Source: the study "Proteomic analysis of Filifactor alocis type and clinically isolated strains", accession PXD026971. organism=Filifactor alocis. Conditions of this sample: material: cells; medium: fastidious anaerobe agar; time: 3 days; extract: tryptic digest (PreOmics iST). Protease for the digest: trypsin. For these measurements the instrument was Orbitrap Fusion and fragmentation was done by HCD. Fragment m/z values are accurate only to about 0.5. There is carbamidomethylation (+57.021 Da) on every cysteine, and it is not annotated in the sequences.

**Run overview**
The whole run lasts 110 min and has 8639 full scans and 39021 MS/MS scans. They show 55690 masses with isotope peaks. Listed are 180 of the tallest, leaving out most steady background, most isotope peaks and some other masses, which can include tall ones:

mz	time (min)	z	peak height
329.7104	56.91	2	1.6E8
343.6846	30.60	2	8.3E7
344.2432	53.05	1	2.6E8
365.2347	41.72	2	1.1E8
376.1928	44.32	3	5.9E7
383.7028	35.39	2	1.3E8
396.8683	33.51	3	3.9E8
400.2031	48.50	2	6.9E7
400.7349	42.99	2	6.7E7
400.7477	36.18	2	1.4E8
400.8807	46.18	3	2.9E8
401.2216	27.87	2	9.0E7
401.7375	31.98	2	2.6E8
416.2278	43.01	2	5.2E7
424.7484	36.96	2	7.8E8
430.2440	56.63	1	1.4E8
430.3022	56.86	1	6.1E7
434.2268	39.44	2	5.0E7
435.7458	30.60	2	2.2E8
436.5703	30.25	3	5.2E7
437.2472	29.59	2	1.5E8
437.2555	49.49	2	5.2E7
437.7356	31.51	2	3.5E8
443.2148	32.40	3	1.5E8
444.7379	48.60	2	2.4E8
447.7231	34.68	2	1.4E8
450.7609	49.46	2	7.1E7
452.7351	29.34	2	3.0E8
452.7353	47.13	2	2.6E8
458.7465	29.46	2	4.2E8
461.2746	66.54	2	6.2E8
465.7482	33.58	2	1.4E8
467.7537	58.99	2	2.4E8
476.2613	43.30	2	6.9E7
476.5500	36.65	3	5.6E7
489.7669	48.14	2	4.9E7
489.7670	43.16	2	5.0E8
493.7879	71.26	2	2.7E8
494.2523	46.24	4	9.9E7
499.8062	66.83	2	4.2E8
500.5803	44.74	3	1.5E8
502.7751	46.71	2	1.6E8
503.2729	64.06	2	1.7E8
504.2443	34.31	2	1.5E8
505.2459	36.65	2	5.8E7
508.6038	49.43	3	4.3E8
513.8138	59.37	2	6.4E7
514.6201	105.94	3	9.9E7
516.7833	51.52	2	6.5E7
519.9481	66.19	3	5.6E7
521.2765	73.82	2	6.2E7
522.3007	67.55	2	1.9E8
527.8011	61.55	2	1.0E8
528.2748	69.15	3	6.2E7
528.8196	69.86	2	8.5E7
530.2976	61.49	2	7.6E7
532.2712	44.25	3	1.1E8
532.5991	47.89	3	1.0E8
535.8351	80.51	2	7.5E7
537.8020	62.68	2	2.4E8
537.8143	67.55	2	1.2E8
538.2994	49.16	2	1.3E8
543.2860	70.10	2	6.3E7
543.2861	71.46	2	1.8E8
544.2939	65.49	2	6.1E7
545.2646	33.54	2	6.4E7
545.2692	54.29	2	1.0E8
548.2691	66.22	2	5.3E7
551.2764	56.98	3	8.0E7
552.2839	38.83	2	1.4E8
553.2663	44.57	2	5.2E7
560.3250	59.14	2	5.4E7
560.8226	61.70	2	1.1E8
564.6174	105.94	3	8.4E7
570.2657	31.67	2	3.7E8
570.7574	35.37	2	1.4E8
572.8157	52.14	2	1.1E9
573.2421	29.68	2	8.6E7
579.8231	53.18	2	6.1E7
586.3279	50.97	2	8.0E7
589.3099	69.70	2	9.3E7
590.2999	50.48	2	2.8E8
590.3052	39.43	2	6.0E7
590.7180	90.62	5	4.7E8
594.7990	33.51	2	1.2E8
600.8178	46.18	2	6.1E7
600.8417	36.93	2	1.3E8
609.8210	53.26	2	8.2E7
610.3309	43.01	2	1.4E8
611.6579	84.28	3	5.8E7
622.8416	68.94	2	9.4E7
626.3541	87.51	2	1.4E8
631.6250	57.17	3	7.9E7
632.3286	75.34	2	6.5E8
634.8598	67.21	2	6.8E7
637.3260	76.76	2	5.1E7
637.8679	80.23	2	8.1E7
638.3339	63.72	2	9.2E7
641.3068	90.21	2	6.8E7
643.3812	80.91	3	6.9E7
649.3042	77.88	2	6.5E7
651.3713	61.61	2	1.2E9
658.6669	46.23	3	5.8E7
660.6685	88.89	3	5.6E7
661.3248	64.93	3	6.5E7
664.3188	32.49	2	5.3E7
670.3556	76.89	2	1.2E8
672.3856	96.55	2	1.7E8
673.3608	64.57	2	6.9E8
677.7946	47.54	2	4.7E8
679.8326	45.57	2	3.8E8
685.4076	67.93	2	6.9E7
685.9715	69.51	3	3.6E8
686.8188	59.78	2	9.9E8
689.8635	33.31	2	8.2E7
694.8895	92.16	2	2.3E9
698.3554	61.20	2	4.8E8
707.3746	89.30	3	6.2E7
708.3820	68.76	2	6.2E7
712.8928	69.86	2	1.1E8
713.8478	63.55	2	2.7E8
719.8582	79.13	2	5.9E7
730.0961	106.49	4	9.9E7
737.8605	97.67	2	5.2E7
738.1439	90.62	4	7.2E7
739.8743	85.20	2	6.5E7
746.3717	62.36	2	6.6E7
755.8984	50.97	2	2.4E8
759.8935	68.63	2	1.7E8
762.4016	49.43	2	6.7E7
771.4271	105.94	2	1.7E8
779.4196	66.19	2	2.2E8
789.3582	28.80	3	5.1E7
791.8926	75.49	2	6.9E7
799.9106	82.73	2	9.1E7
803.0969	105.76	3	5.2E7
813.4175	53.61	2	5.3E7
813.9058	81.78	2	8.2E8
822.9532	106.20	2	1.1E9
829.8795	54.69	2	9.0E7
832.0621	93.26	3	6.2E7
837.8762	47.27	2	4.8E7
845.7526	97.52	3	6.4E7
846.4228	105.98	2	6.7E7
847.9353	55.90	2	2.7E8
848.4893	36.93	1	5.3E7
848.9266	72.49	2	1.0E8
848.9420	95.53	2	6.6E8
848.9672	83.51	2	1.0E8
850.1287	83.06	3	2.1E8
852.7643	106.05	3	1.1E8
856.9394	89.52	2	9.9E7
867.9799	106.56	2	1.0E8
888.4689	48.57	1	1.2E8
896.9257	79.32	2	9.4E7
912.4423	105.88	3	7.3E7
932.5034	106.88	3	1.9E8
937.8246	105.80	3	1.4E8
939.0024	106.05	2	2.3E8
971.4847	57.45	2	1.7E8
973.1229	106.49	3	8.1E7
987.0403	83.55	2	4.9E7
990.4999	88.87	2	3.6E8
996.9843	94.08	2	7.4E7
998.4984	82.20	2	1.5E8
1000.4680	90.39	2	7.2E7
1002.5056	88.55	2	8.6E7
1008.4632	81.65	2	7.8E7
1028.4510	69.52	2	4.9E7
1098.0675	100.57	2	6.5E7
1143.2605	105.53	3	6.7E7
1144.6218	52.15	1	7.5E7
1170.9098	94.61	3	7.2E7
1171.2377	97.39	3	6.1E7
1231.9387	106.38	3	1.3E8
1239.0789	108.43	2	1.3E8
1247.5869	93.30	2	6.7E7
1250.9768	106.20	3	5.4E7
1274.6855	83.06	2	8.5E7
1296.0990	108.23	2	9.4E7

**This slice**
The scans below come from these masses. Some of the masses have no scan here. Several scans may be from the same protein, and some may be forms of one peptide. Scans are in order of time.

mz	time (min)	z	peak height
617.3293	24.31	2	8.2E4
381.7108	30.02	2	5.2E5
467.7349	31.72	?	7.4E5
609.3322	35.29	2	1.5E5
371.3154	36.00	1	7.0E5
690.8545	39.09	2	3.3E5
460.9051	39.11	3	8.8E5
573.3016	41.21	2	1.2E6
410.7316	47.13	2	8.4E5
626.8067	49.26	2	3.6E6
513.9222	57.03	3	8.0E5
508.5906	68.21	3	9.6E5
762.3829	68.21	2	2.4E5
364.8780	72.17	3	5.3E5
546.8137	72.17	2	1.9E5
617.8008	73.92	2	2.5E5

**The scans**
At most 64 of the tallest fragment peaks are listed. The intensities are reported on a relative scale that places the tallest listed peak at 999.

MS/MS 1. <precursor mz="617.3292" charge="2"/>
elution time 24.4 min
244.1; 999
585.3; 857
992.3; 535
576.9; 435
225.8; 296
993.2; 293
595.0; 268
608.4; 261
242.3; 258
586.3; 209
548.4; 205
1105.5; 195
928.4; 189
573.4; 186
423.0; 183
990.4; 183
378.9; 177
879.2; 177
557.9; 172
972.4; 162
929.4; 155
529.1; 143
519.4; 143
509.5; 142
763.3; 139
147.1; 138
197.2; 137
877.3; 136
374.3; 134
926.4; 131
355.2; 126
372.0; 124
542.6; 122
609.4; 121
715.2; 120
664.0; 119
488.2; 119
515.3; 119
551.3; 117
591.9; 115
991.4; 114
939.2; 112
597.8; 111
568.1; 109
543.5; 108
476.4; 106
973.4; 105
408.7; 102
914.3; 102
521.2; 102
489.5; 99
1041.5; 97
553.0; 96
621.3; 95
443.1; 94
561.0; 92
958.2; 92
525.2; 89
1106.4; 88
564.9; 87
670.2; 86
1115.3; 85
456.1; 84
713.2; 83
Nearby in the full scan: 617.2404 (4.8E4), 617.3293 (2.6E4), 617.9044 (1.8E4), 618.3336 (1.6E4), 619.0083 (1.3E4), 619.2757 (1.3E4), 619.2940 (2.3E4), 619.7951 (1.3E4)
Identified fragments: y1 +K at 147.1 | y2 +P at 244.1 | y5 +TLQ at 586.3 | y8 +SGM[+15.9949] at 877.3 | y9 +D at 992.3 | y10 +I at 1105.5 | b9 at 990.4 | y3-NH3 at 355.2 | b9-H2O at 972.4 | precursor-H2O(2+) at 608.4 | b9 13C at 991.4 | y9 13C at 993.2 | y10 13C at 1106.4
Suggested sequence: KIDSGM[+15.9949]TLQPK
Certainty: confident

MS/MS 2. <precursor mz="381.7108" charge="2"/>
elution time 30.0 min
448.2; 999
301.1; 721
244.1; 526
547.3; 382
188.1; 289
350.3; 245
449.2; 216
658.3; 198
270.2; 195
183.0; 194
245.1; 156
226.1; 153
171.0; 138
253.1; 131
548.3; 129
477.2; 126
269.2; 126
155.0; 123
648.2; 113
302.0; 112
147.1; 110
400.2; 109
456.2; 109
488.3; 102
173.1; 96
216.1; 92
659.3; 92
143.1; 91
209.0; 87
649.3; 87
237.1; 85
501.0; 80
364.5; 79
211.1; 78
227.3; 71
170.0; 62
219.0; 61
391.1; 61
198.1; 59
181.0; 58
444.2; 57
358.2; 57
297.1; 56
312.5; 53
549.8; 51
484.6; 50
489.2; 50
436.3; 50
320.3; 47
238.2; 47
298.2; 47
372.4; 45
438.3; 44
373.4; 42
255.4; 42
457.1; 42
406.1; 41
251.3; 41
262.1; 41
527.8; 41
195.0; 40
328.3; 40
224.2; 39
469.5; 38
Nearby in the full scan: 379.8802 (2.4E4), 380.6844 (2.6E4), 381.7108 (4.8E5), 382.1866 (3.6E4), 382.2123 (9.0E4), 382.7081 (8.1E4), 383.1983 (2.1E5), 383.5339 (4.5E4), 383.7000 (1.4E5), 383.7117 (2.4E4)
Identified fragments: y1 +K at 147.1 | y2 +P at 244.1 | y3 +G at 301.1 | y4 +F at 448.2 | y5 +V at 547.3 | y6 +T at 648.2 | b2 +NT at 216.1 | y2-H2O at 226.1 | b2-H2O at 198.1 | b3-H2O at 297.1 | b4-H2O at 444.2 | a2 at 188.1 | y4 13C at 449.2 | y5 13C at 548.3
Suggested sequence: NTVFGPK
Certainty: confident

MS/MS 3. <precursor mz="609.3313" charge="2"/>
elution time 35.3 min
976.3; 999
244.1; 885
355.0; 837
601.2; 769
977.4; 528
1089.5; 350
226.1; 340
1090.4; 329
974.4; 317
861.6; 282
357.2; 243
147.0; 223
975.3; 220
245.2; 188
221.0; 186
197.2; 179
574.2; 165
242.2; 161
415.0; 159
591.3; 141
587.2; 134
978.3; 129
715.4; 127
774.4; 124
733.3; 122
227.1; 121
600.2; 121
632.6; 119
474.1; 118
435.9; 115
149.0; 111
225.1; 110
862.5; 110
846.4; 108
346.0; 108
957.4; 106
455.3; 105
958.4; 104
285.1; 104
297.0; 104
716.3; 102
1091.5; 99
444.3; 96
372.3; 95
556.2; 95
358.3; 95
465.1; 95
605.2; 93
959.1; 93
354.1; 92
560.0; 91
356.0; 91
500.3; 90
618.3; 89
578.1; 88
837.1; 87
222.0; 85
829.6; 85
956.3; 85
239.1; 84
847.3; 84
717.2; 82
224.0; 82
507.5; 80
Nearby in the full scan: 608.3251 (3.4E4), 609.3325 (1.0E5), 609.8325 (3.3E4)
Compared with scan 1, the neutral mass is about 16.00 Da lighter. Shared peaks include that scan's y1 and y2. Shifted by that mass: that scan's b9 to 974.4, y9 to 976.3, y10 to 1089.5.
Identified fragments: y1 +K at 147.0 | y2 +P at 244.1 | y3 +Q at 372.3 | y7 at 774.4 | y9 +DS at 976.3 | y10 +I at 1089.5 | b2 +KI at 242.2 | b3 +D at 357.2 | b7 at 733.3 | b8 +L at 846.4 | b9 +Q at 974.4 | y2-H2O at 226.1 | y3-H2O at 354.1 | b2-H2O at 224.0 | b2-NH3 at 225.1 | b7-H2O at 715.4 | b9-H2O at 956.3 | b9-NH3 at 957.4 | precursor-H2O(2+) at 600.2 | precursor-NH3(2+) at 601.2 | b9 13C at 975.3 | y9 13C at 977.4
Suggested sequence: KIDSGMTLQPK
Certainty: confident

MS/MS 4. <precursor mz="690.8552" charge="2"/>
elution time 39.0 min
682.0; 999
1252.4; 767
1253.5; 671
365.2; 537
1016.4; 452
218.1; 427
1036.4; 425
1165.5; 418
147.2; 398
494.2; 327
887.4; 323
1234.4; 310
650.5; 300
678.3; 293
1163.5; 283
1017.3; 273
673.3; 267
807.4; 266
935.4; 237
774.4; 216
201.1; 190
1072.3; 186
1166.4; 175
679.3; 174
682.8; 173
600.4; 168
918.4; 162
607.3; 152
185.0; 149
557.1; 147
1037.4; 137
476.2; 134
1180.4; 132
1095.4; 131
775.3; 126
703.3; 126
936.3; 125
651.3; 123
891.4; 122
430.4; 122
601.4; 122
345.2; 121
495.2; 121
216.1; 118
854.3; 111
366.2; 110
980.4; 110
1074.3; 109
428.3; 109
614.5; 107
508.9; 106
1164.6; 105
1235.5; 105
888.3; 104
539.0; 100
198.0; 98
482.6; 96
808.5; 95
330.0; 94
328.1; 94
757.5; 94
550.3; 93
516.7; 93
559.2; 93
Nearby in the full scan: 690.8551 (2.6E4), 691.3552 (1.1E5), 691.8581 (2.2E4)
Identified fragments: y1 +K at 147.2 | y2 +A at 218.1 | y3 +F at 365.2 | y4 +E at 494.2 | y5 +I at 607.3 | y6 +A at 678.3 | y7 +E at 807.4 | y8 +Q at 935.4 | y9 +T at 1036.4 | y10 +E at 1165.5 | y11 +S at 1252.4 | b2 +KS at 216.1 | b3 +E at 345.2 | b6 +TQE at 703.3 | b7 +A at 774.4 | b8 +I at 887.4 | b9 +E at 1016.4 | b9(2+) at 508.9 | b10 +F at 1163.5 | b11 +A at 1234.4 | y2-NH3 at 201.1 | y4-H2O at 476.2 | y8-NH3 at 918.4 | b2-H2O at 198.0 | b3-NH3 at 328.1 | b5-NH3 at 557.1 | precursor-H2O(2+) at 682.0 | y3 13C at 366.2 | y4 13C at 495.2 | b7 13C at 775.3 | y7 13C at 808.5 | b8 13C at 888.3 | y8 13C at 936.3 | b9 13C at 1017.3 | y9 13C at 1037.4 | b10 13C at 1164.6 | y10 13C at 1166.4 | b11 13C at 1235.5 | y11 13C at 1253.5
Suggested sequence: KSETQEAIEFAK
Certainty: confident

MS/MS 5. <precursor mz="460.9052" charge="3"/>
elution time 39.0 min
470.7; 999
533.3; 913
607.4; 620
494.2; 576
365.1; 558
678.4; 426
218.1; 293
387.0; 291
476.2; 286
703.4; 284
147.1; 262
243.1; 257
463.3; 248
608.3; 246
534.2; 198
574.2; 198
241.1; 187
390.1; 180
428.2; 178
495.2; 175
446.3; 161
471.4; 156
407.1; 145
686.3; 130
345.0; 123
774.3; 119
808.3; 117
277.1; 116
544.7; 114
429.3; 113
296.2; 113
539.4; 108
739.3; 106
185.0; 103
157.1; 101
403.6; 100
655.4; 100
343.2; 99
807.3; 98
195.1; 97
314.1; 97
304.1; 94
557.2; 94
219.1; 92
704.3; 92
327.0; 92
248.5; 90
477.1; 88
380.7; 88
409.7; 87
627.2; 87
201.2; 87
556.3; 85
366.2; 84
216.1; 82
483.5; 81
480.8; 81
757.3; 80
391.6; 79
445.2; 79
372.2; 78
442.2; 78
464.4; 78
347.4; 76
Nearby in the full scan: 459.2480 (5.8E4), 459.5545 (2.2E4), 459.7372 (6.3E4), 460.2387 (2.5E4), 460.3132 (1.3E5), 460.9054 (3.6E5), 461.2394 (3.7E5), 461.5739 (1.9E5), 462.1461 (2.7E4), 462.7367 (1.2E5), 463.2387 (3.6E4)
The same neutral mass as scan 4, in a different charge state and at about the same time. Shared peaks include scan 4's b7, y1, y2, y3, y4, y5, y6 and y7.
Identified fragments: y1 +K at 147.1 | y2 +A at 218.1 | y3 +F at 365.1 | y4 +E at 494.2 | y5 +I at 607.4 | y6 +A at 678.4 | y7 +E at 807.3 | b2 +KS at 216.1 | b3 +E at 345.0 | b4 +T at 446.3 | b5 +Q at 574.2 | b6 +E at 703.4 | b7 +A at 774.3 | y4-H2O at 476.2 | b5-NH3 at 557.2 | y3 13C at 366.2 | y4-H2O 13C at 477.1 | y4 13C at 495.2 | y5 13C at 608.3 | b6 13C at 704.3
Suggested sequence: KSETQEAIEFAK
Certainty: confident

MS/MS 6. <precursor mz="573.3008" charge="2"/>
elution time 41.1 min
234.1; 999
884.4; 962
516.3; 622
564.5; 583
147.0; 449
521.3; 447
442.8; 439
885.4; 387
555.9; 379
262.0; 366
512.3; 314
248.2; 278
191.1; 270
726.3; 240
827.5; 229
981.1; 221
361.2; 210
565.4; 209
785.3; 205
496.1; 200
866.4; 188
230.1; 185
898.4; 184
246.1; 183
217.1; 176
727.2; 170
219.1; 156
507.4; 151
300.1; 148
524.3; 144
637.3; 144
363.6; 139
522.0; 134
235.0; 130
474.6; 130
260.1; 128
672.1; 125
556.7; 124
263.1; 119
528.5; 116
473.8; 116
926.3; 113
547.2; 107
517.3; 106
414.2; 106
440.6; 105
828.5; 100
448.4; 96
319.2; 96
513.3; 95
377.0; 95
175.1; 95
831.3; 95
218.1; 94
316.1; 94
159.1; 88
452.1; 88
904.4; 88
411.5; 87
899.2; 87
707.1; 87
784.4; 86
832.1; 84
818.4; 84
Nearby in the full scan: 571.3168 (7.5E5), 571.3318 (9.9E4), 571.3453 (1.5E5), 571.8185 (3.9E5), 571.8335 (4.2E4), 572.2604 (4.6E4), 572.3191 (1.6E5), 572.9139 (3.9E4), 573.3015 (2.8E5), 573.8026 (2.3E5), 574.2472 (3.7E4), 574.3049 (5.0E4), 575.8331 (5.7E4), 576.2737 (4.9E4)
Identified fragments: y1 +K at 147.0 | y2 +T at 248.2 | y3 +L at 361.2 | y6 +HDI at 726.3 | y7 +T at 827.5 | y7(2+) at 414.2 | y8 +G at 884.4 | y8(2+) at 442.8 | y9(2+) +F at 516.3 | b2 +NF at 262.0 | b3 +G at 319.2 | b7 at 785.3 | b8 +L at 898.4 | y2-H2O at 230.1 | y8-H2O at 866.4 | a2 at 234.1 | precursor-H2O(2+) at 564.5 | y7 13C at 828.5 | y8 13C at 885.4
Suggested sequence: NFGTHDILTK
Certainty: confident

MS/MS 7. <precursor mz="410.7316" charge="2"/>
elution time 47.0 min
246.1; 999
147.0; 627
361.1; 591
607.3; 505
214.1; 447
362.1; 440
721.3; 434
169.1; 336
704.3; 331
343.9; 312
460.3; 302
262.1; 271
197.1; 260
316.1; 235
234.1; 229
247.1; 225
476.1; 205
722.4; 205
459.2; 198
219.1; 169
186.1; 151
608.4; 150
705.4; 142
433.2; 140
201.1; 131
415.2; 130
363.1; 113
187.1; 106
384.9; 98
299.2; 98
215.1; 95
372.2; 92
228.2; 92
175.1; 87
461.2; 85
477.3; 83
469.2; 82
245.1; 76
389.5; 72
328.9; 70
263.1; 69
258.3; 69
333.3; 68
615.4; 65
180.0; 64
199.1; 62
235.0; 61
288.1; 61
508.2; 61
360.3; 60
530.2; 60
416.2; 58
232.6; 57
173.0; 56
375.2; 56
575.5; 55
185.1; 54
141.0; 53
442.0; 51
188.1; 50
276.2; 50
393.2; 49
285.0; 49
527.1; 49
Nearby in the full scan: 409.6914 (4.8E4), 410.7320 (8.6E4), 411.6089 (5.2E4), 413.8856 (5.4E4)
Identified fragments: y1 +K at 147.0 | y2 +V at 246.1 | y4 +VD at 460.3 | y5 +F at 607.3 | y6 +N at 721.3 | b2 +VN at 214.1 | y2-H2O at 228.2 | b2-NH3 at 197.1 | a2 at 186.1 | y3 or b3 at 361.1 | y4 13C at 461.2 | y5 13C at 608.4 | y6 13C at 722.4
Suggested sequence: VNFVDVK
Certainty: confident

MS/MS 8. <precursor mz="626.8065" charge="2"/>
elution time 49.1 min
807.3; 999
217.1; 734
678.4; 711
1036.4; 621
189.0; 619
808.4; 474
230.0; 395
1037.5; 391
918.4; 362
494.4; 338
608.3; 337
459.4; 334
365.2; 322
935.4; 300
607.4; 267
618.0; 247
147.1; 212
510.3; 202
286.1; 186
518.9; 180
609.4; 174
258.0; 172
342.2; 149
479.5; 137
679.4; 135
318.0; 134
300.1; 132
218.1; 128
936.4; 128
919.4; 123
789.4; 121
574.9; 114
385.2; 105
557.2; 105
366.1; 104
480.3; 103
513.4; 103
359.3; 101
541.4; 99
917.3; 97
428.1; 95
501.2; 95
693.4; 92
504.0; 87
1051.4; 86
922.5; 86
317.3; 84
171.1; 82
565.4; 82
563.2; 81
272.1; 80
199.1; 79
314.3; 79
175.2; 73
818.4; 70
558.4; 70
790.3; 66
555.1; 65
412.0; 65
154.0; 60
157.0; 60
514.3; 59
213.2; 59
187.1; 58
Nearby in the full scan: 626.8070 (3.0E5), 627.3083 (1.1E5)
Relative to scan 5, this peptide measures about 128.10 Da lighter. Shared peaks include scan 5's y1, y3, y4, y5, y6 and y7. Moved by the same mass: that scan's b3 to 217.1 (b2 here), b4 to 318.0 (b3 here).
Identified fragments: y1 +K at 147.1 | y3 +FA at 365.2 | y4 +E at 494.4 | y5 +I at 607.4 | y6 +A at 678.4 | y7 +E at 807.3 | y8 +Q at 935.4 | y9 +T at 1036.4 | y9(2+) at 518.9 | b2 +SE at 217.1 | b3 +T at 318.0 | y7-H2O at 789.4 | y8-NH3 at 918.4 | b2-H2O at 199.1 | b3-H2O at 300.1 | b5-H2O at 557.2 | a2 at 189.0 | precursor-H2O(2+) at 618.0 | y3 13C at 366.1 | y6 13C at 679.4 | y7 13C at 808.4 | y8-NH3 13C at 919.4 | y8 13C at 936.4 | y9 13C at 1037.5
Suggested sequence: SETQEAIEFAK
Certainty: confident

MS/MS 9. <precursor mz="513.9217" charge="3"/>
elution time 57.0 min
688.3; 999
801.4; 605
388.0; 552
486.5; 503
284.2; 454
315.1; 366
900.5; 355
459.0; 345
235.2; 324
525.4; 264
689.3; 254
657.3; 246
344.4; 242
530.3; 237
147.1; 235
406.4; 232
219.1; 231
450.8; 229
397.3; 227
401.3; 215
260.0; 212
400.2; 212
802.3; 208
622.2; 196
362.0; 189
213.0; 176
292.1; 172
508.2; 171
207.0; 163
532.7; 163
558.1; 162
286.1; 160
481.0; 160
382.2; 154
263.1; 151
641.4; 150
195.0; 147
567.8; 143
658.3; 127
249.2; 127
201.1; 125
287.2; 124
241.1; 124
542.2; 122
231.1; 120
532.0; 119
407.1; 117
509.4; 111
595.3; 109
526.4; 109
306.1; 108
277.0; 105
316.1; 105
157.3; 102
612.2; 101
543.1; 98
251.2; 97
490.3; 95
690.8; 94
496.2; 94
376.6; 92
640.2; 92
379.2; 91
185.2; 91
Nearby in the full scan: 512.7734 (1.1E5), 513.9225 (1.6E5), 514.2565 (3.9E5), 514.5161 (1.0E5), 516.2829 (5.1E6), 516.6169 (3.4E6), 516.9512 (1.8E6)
Identified fragments: y1 +K at 147.1 | y2 +H at 284.2 | y3 +L at 397.3 | y4 +Q at 525.4 | y5 +Y at 688.3 | y6 +L at 801.4 | y6(2+) at 401.3 | y7 +V at 900.5 | y7(2+) at 450.8 | y9(2+) +AY at 567.8 | y10(2+) +M[+15.9949] at 641.4 | b5 at 640.2 | b2-H2O at 241.1 | b3-H2O at 388.0 | b5-H2O at 622.2 | a2 at 231.1 | a5 at 612.2 | y3-H2O or y9(3+) at 379.2 | y4 13C at 526.4 | y5 13C at 689.3 | y6 13C at 802.3
Suggested sequence: EEM[+15.9949]AYVLYQLHK
Certainty: confident

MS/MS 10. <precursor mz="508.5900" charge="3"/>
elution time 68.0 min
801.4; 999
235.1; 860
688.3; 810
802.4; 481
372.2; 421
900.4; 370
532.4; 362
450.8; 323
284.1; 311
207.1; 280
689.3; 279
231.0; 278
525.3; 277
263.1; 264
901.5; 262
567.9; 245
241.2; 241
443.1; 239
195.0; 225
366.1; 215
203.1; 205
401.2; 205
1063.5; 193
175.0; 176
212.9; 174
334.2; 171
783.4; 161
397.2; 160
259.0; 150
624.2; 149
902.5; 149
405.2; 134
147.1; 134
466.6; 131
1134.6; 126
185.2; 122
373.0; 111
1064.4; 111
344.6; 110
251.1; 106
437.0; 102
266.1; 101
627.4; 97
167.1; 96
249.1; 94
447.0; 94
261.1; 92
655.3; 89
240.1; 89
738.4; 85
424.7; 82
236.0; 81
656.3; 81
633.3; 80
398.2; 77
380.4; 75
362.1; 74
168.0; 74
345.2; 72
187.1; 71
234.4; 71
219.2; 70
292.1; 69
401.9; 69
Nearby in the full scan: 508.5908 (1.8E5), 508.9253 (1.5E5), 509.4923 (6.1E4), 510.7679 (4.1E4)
Against scan 9, this peptide measures about 16.00 Da lighter. Recurring here: scan 9's y3, y4, y5, y6, y6(2+), y7, y7(2+) and y9(2+). Moved by the same mass, divided by the ion's charge: that scan's b5 to 624.2, y10(2+) to 633.3.
Identified fragments: y1 +K at 147.1 | y2 +H at 284.1 | y3 +L at 397.2 | y4 +Q at 525.3 | y4(2+) at 263.1 | y5 +Y at 688.3 | y6 +L at 801.4 | y6(2+) at 401.2 | y7 +V at 900.4 | y7(2+) at 450.8 | y8 +Y at 1063.5 | y8(2+) at 532.4 | y9 +A at 1134.6 | y9(2+) at 567.9 | y10(2+) +M at 633.3 | b2 +EE at 259.0 | b5 +MAY at 624.2 | y2-H2O at 266.1 | b4-H2O at 443.1 | a2 or b4(2+) at 231.0 | y6 13C at 802.4 | y7 13C at 901.5 | y8 13C at 1064.4
Suggested sequence: EEMAYVLYQLHK
Certainty: confident

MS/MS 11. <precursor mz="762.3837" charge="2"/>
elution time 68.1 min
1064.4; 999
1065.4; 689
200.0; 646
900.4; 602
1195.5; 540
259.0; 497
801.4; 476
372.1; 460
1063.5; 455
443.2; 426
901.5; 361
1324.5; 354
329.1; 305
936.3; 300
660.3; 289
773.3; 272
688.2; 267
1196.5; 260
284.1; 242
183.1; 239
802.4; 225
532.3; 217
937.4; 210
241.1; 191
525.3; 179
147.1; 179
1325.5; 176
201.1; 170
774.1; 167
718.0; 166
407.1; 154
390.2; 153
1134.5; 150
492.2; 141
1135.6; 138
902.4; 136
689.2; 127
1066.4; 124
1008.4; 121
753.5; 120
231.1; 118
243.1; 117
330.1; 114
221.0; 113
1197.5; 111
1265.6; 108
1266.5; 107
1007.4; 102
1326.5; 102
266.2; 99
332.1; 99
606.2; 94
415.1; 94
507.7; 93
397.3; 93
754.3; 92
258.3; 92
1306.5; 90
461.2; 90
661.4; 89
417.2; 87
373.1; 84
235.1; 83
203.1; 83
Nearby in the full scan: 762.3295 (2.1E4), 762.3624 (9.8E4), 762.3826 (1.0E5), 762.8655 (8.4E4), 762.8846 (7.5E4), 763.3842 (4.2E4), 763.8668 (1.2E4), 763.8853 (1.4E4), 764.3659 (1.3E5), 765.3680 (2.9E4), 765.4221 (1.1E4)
The same neutral mass as scan 10, at another charge and at about the same time. Recurring here: scan 10's y2, y3, y4, y6, y7, y8, y8(2+) and y9.
Identified fragments: y1 +K at 147.1 | y2 +H at 284.1 | y3 +L at 397.3 | y4 +Q at 525.3 | y6 +LY at 801.4 | y7 +V at 900.4 | y8 +Y at 1063.5 | y8(2+) at 532.3 | y9 +A at 1134.5 | y10 +M at 1265.6 | b2 +EE at 259.0 | b3 +M at 390.2 | b4 +A at 461.2 | y2-H2O at 266.2 | b3-H2O at 372.1 | b4-H2O at 443.2 | b5-H2O at 606.2 | a2 at 231.1 | precursor-H2O(2+) at 753.5 | b3-H2O 13C at 373.1 | y6 13C at 802.4 | y7 13C at 901.5 | y10 13C at 1266.5
Suggested sequence: EEMAYVLYQLHK
Certainty: confident

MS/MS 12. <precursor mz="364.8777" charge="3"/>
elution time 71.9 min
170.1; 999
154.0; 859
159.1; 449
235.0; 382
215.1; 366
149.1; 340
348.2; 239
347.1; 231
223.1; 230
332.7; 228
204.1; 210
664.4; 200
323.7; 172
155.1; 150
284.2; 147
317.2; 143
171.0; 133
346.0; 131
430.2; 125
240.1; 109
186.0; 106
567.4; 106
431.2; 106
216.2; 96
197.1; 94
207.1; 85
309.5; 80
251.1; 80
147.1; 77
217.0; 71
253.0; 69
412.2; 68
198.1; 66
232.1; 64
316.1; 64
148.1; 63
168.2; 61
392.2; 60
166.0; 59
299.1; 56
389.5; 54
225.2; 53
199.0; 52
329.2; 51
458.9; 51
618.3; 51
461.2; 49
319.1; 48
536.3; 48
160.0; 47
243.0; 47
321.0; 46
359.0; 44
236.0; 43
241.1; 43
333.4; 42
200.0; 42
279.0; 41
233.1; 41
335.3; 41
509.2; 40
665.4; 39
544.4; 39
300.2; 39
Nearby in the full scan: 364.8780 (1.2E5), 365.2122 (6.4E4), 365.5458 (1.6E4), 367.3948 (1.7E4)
Identified fragments: y1 +K at 147.1 | y2 +G at 204.1 | y3 +L at 317.2 | y4 +I at 430.2 | y5 +H at 567.4 | y5(2+) at 284.2 | y6 +P at 664.4 | b2 +WE at 316.1 | y2-H2O at 186.0 | y6(2+) or b5(2+) at 332.7 | immonium W at 159.1 | y6 13C at 665.4
Suggested sequence: WELPHILGK
Certainty: confident

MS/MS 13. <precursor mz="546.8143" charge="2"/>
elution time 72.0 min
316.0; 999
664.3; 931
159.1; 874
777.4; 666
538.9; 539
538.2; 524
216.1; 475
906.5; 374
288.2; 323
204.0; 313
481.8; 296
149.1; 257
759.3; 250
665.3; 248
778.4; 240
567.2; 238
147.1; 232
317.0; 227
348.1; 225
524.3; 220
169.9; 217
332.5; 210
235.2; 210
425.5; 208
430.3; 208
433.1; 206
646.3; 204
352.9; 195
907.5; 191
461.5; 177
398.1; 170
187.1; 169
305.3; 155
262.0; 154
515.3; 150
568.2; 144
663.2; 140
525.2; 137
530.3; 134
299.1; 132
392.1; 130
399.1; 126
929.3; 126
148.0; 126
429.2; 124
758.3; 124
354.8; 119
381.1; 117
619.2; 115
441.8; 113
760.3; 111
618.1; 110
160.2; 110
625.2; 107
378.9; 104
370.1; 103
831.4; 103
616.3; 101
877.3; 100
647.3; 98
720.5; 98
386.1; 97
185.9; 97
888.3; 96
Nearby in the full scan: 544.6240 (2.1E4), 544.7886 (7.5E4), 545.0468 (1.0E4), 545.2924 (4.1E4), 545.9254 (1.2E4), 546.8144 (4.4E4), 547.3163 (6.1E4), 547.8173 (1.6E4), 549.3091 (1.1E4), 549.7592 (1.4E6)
The same neutral mass as scan 12, in a different charge state and at about the same time. Recurring here: scan 12's b2, y1, y2, y4, y5 and y6.
Identified fragments: y1 +K at 147.1 | y2 +G at 204.0 | y4 +IL at 430.3 | y4(2+) at 216.1 | y5 +H at 567.2 | y6 +P at 664.3 | y7 +L at 777.4 | y8 +E at 906.5 | b2 +WE at 316.0 | b3 +L at 429.2 | b5 +PH at 663.2 | y3-H2O at 299.1 | b6-H2O at 758.3 | a2 at 288.2 | y6 13C at 665.3 | y7 13C at 778.4 | y8 13C at 907.5
Suggested sequence: WELPHILGK
Certainty: confident

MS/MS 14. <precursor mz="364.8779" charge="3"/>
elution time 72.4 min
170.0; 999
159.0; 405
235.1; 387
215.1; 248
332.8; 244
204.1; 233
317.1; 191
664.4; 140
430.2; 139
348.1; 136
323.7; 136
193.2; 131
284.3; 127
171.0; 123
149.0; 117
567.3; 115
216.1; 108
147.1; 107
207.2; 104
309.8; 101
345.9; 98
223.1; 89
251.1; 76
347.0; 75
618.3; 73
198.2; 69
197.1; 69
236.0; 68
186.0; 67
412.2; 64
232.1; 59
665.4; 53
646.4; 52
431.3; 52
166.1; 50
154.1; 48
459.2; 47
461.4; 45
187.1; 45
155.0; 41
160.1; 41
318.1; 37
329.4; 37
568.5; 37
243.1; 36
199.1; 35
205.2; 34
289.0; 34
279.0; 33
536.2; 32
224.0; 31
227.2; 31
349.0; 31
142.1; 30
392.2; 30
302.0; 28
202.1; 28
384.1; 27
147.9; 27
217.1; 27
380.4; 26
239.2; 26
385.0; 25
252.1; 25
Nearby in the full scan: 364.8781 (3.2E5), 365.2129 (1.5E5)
The same precursor as scan 12 and at about the same time. The peaks in common include scan 12's y1, y2, y3, y4, y5, y5(2+) and y6.
Identified fragments: y1 +K at 147.1 | y2 +G at 204.1 | y3 +L at 317.1 | y4 +I at 430.2 | y5 +H at 567.3 | y5(2+) at 284.3 | y6 +P at 664.4 | y6(2+) at 332.8 | y2-H2O at 186.0 | immonium W at 159.0 | y4 13C at 431.3 | y6 13C at 665.4
Suggested sequence: WELPHILGK
Certainty: confident

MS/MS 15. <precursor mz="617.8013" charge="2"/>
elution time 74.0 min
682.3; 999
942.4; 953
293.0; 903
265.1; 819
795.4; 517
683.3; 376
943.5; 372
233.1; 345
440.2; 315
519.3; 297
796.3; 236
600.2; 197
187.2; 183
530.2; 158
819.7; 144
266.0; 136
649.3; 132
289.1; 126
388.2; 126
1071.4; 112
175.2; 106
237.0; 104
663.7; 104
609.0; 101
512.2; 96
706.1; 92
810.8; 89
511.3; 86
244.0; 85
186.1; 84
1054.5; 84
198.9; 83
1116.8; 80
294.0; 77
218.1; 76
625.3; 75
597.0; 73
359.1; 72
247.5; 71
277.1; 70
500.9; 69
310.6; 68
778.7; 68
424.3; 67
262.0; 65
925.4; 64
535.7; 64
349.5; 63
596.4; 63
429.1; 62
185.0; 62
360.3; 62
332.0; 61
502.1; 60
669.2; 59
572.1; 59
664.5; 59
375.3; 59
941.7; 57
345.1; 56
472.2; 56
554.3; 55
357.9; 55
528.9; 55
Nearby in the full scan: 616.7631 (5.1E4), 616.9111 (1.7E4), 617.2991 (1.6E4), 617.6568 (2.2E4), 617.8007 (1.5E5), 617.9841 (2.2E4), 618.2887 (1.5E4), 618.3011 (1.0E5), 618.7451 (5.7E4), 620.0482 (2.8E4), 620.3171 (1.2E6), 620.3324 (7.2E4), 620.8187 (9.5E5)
Identified fragments: y1 +R at 175.2 | y2 +N at 289.1 | y3 +V at 388.2 | y4 +M at 519.3 | y5 +Y at 682.3 | y6 +I at 795.4 | y7 +F at 942.4 | y8 +E at 1071.4 | b2 +YE at 293.0 | b3 +F at 440.2 | y7-NH3 at 925.4 | y8-NH3 at 1054.5 | a2 at 265.1 | precursor-H2O(2+) at 609.0 | y5 13C at 683.3 | y6 13C at 796.3 | y7 13C at 943.5
Suggested sequence: YEFIYMVNR
Certainty: confident

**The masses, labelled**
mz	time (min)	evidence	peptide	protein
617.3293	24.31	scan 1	KIDSGM[+15.9949]TLQPK	SLH domain-containing protein (D6GS52)
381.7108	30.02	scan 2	NTVFGPK	SLH domain-containing protein (D6GS52)
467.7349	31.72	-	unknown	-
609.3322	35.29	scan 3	KIDSGMTLQPK	SLH domain-containing protein (D6GS52)
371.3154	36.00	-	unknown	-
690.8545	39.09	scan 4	KSETQEAIEFAK	SLH domain-containing protein (D6GS52)
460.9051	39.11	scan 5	KSETQEAIEFAK	SLH domain-containing protein (D6GS52)
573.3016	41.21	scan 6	NFGTHDILTK	SLH domain-containing protein (D6GS52)
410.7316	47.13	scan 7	VNFVDVK	SLH domain-containing protein (D6GS52)
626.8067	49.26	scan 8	SETQEAIEFAK	SLH domain-containing protein (D6GS52)
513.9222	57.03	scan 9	EEM[+15.9949]AYVLYQLHK	SLH domain-containing protein (D6GS52)
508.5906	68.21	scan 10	EEMAYVLYQLHK	SLH domain-containing protein (D6GS52)
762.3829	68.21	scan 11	EEMAYVLYQLHK	SLH domain-containing protein (D6GS52)
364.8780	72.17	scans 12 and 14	WELPHILGK	SLH domain-containing protein (D6GS52)
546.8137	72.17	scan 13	WELPHILGK	SLH domain-containing protein (D6GS52)
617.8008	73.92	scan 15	YEFIYMVNR	SLH domain-containing protein (D6GS52)

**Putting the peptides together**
- Scans 1, 2, 3, 4, 5, 6, 7, 8, 9, 10, 11, 12, 13, 14 and 15: 9 peptides of SLH domain-containing protein (HMPREF0389_00408, D6GS52). These scans cover residues 38-48, 89-100, 122-130, 140-146, 170-176, 182-190 and 237-258 of its 263 residues.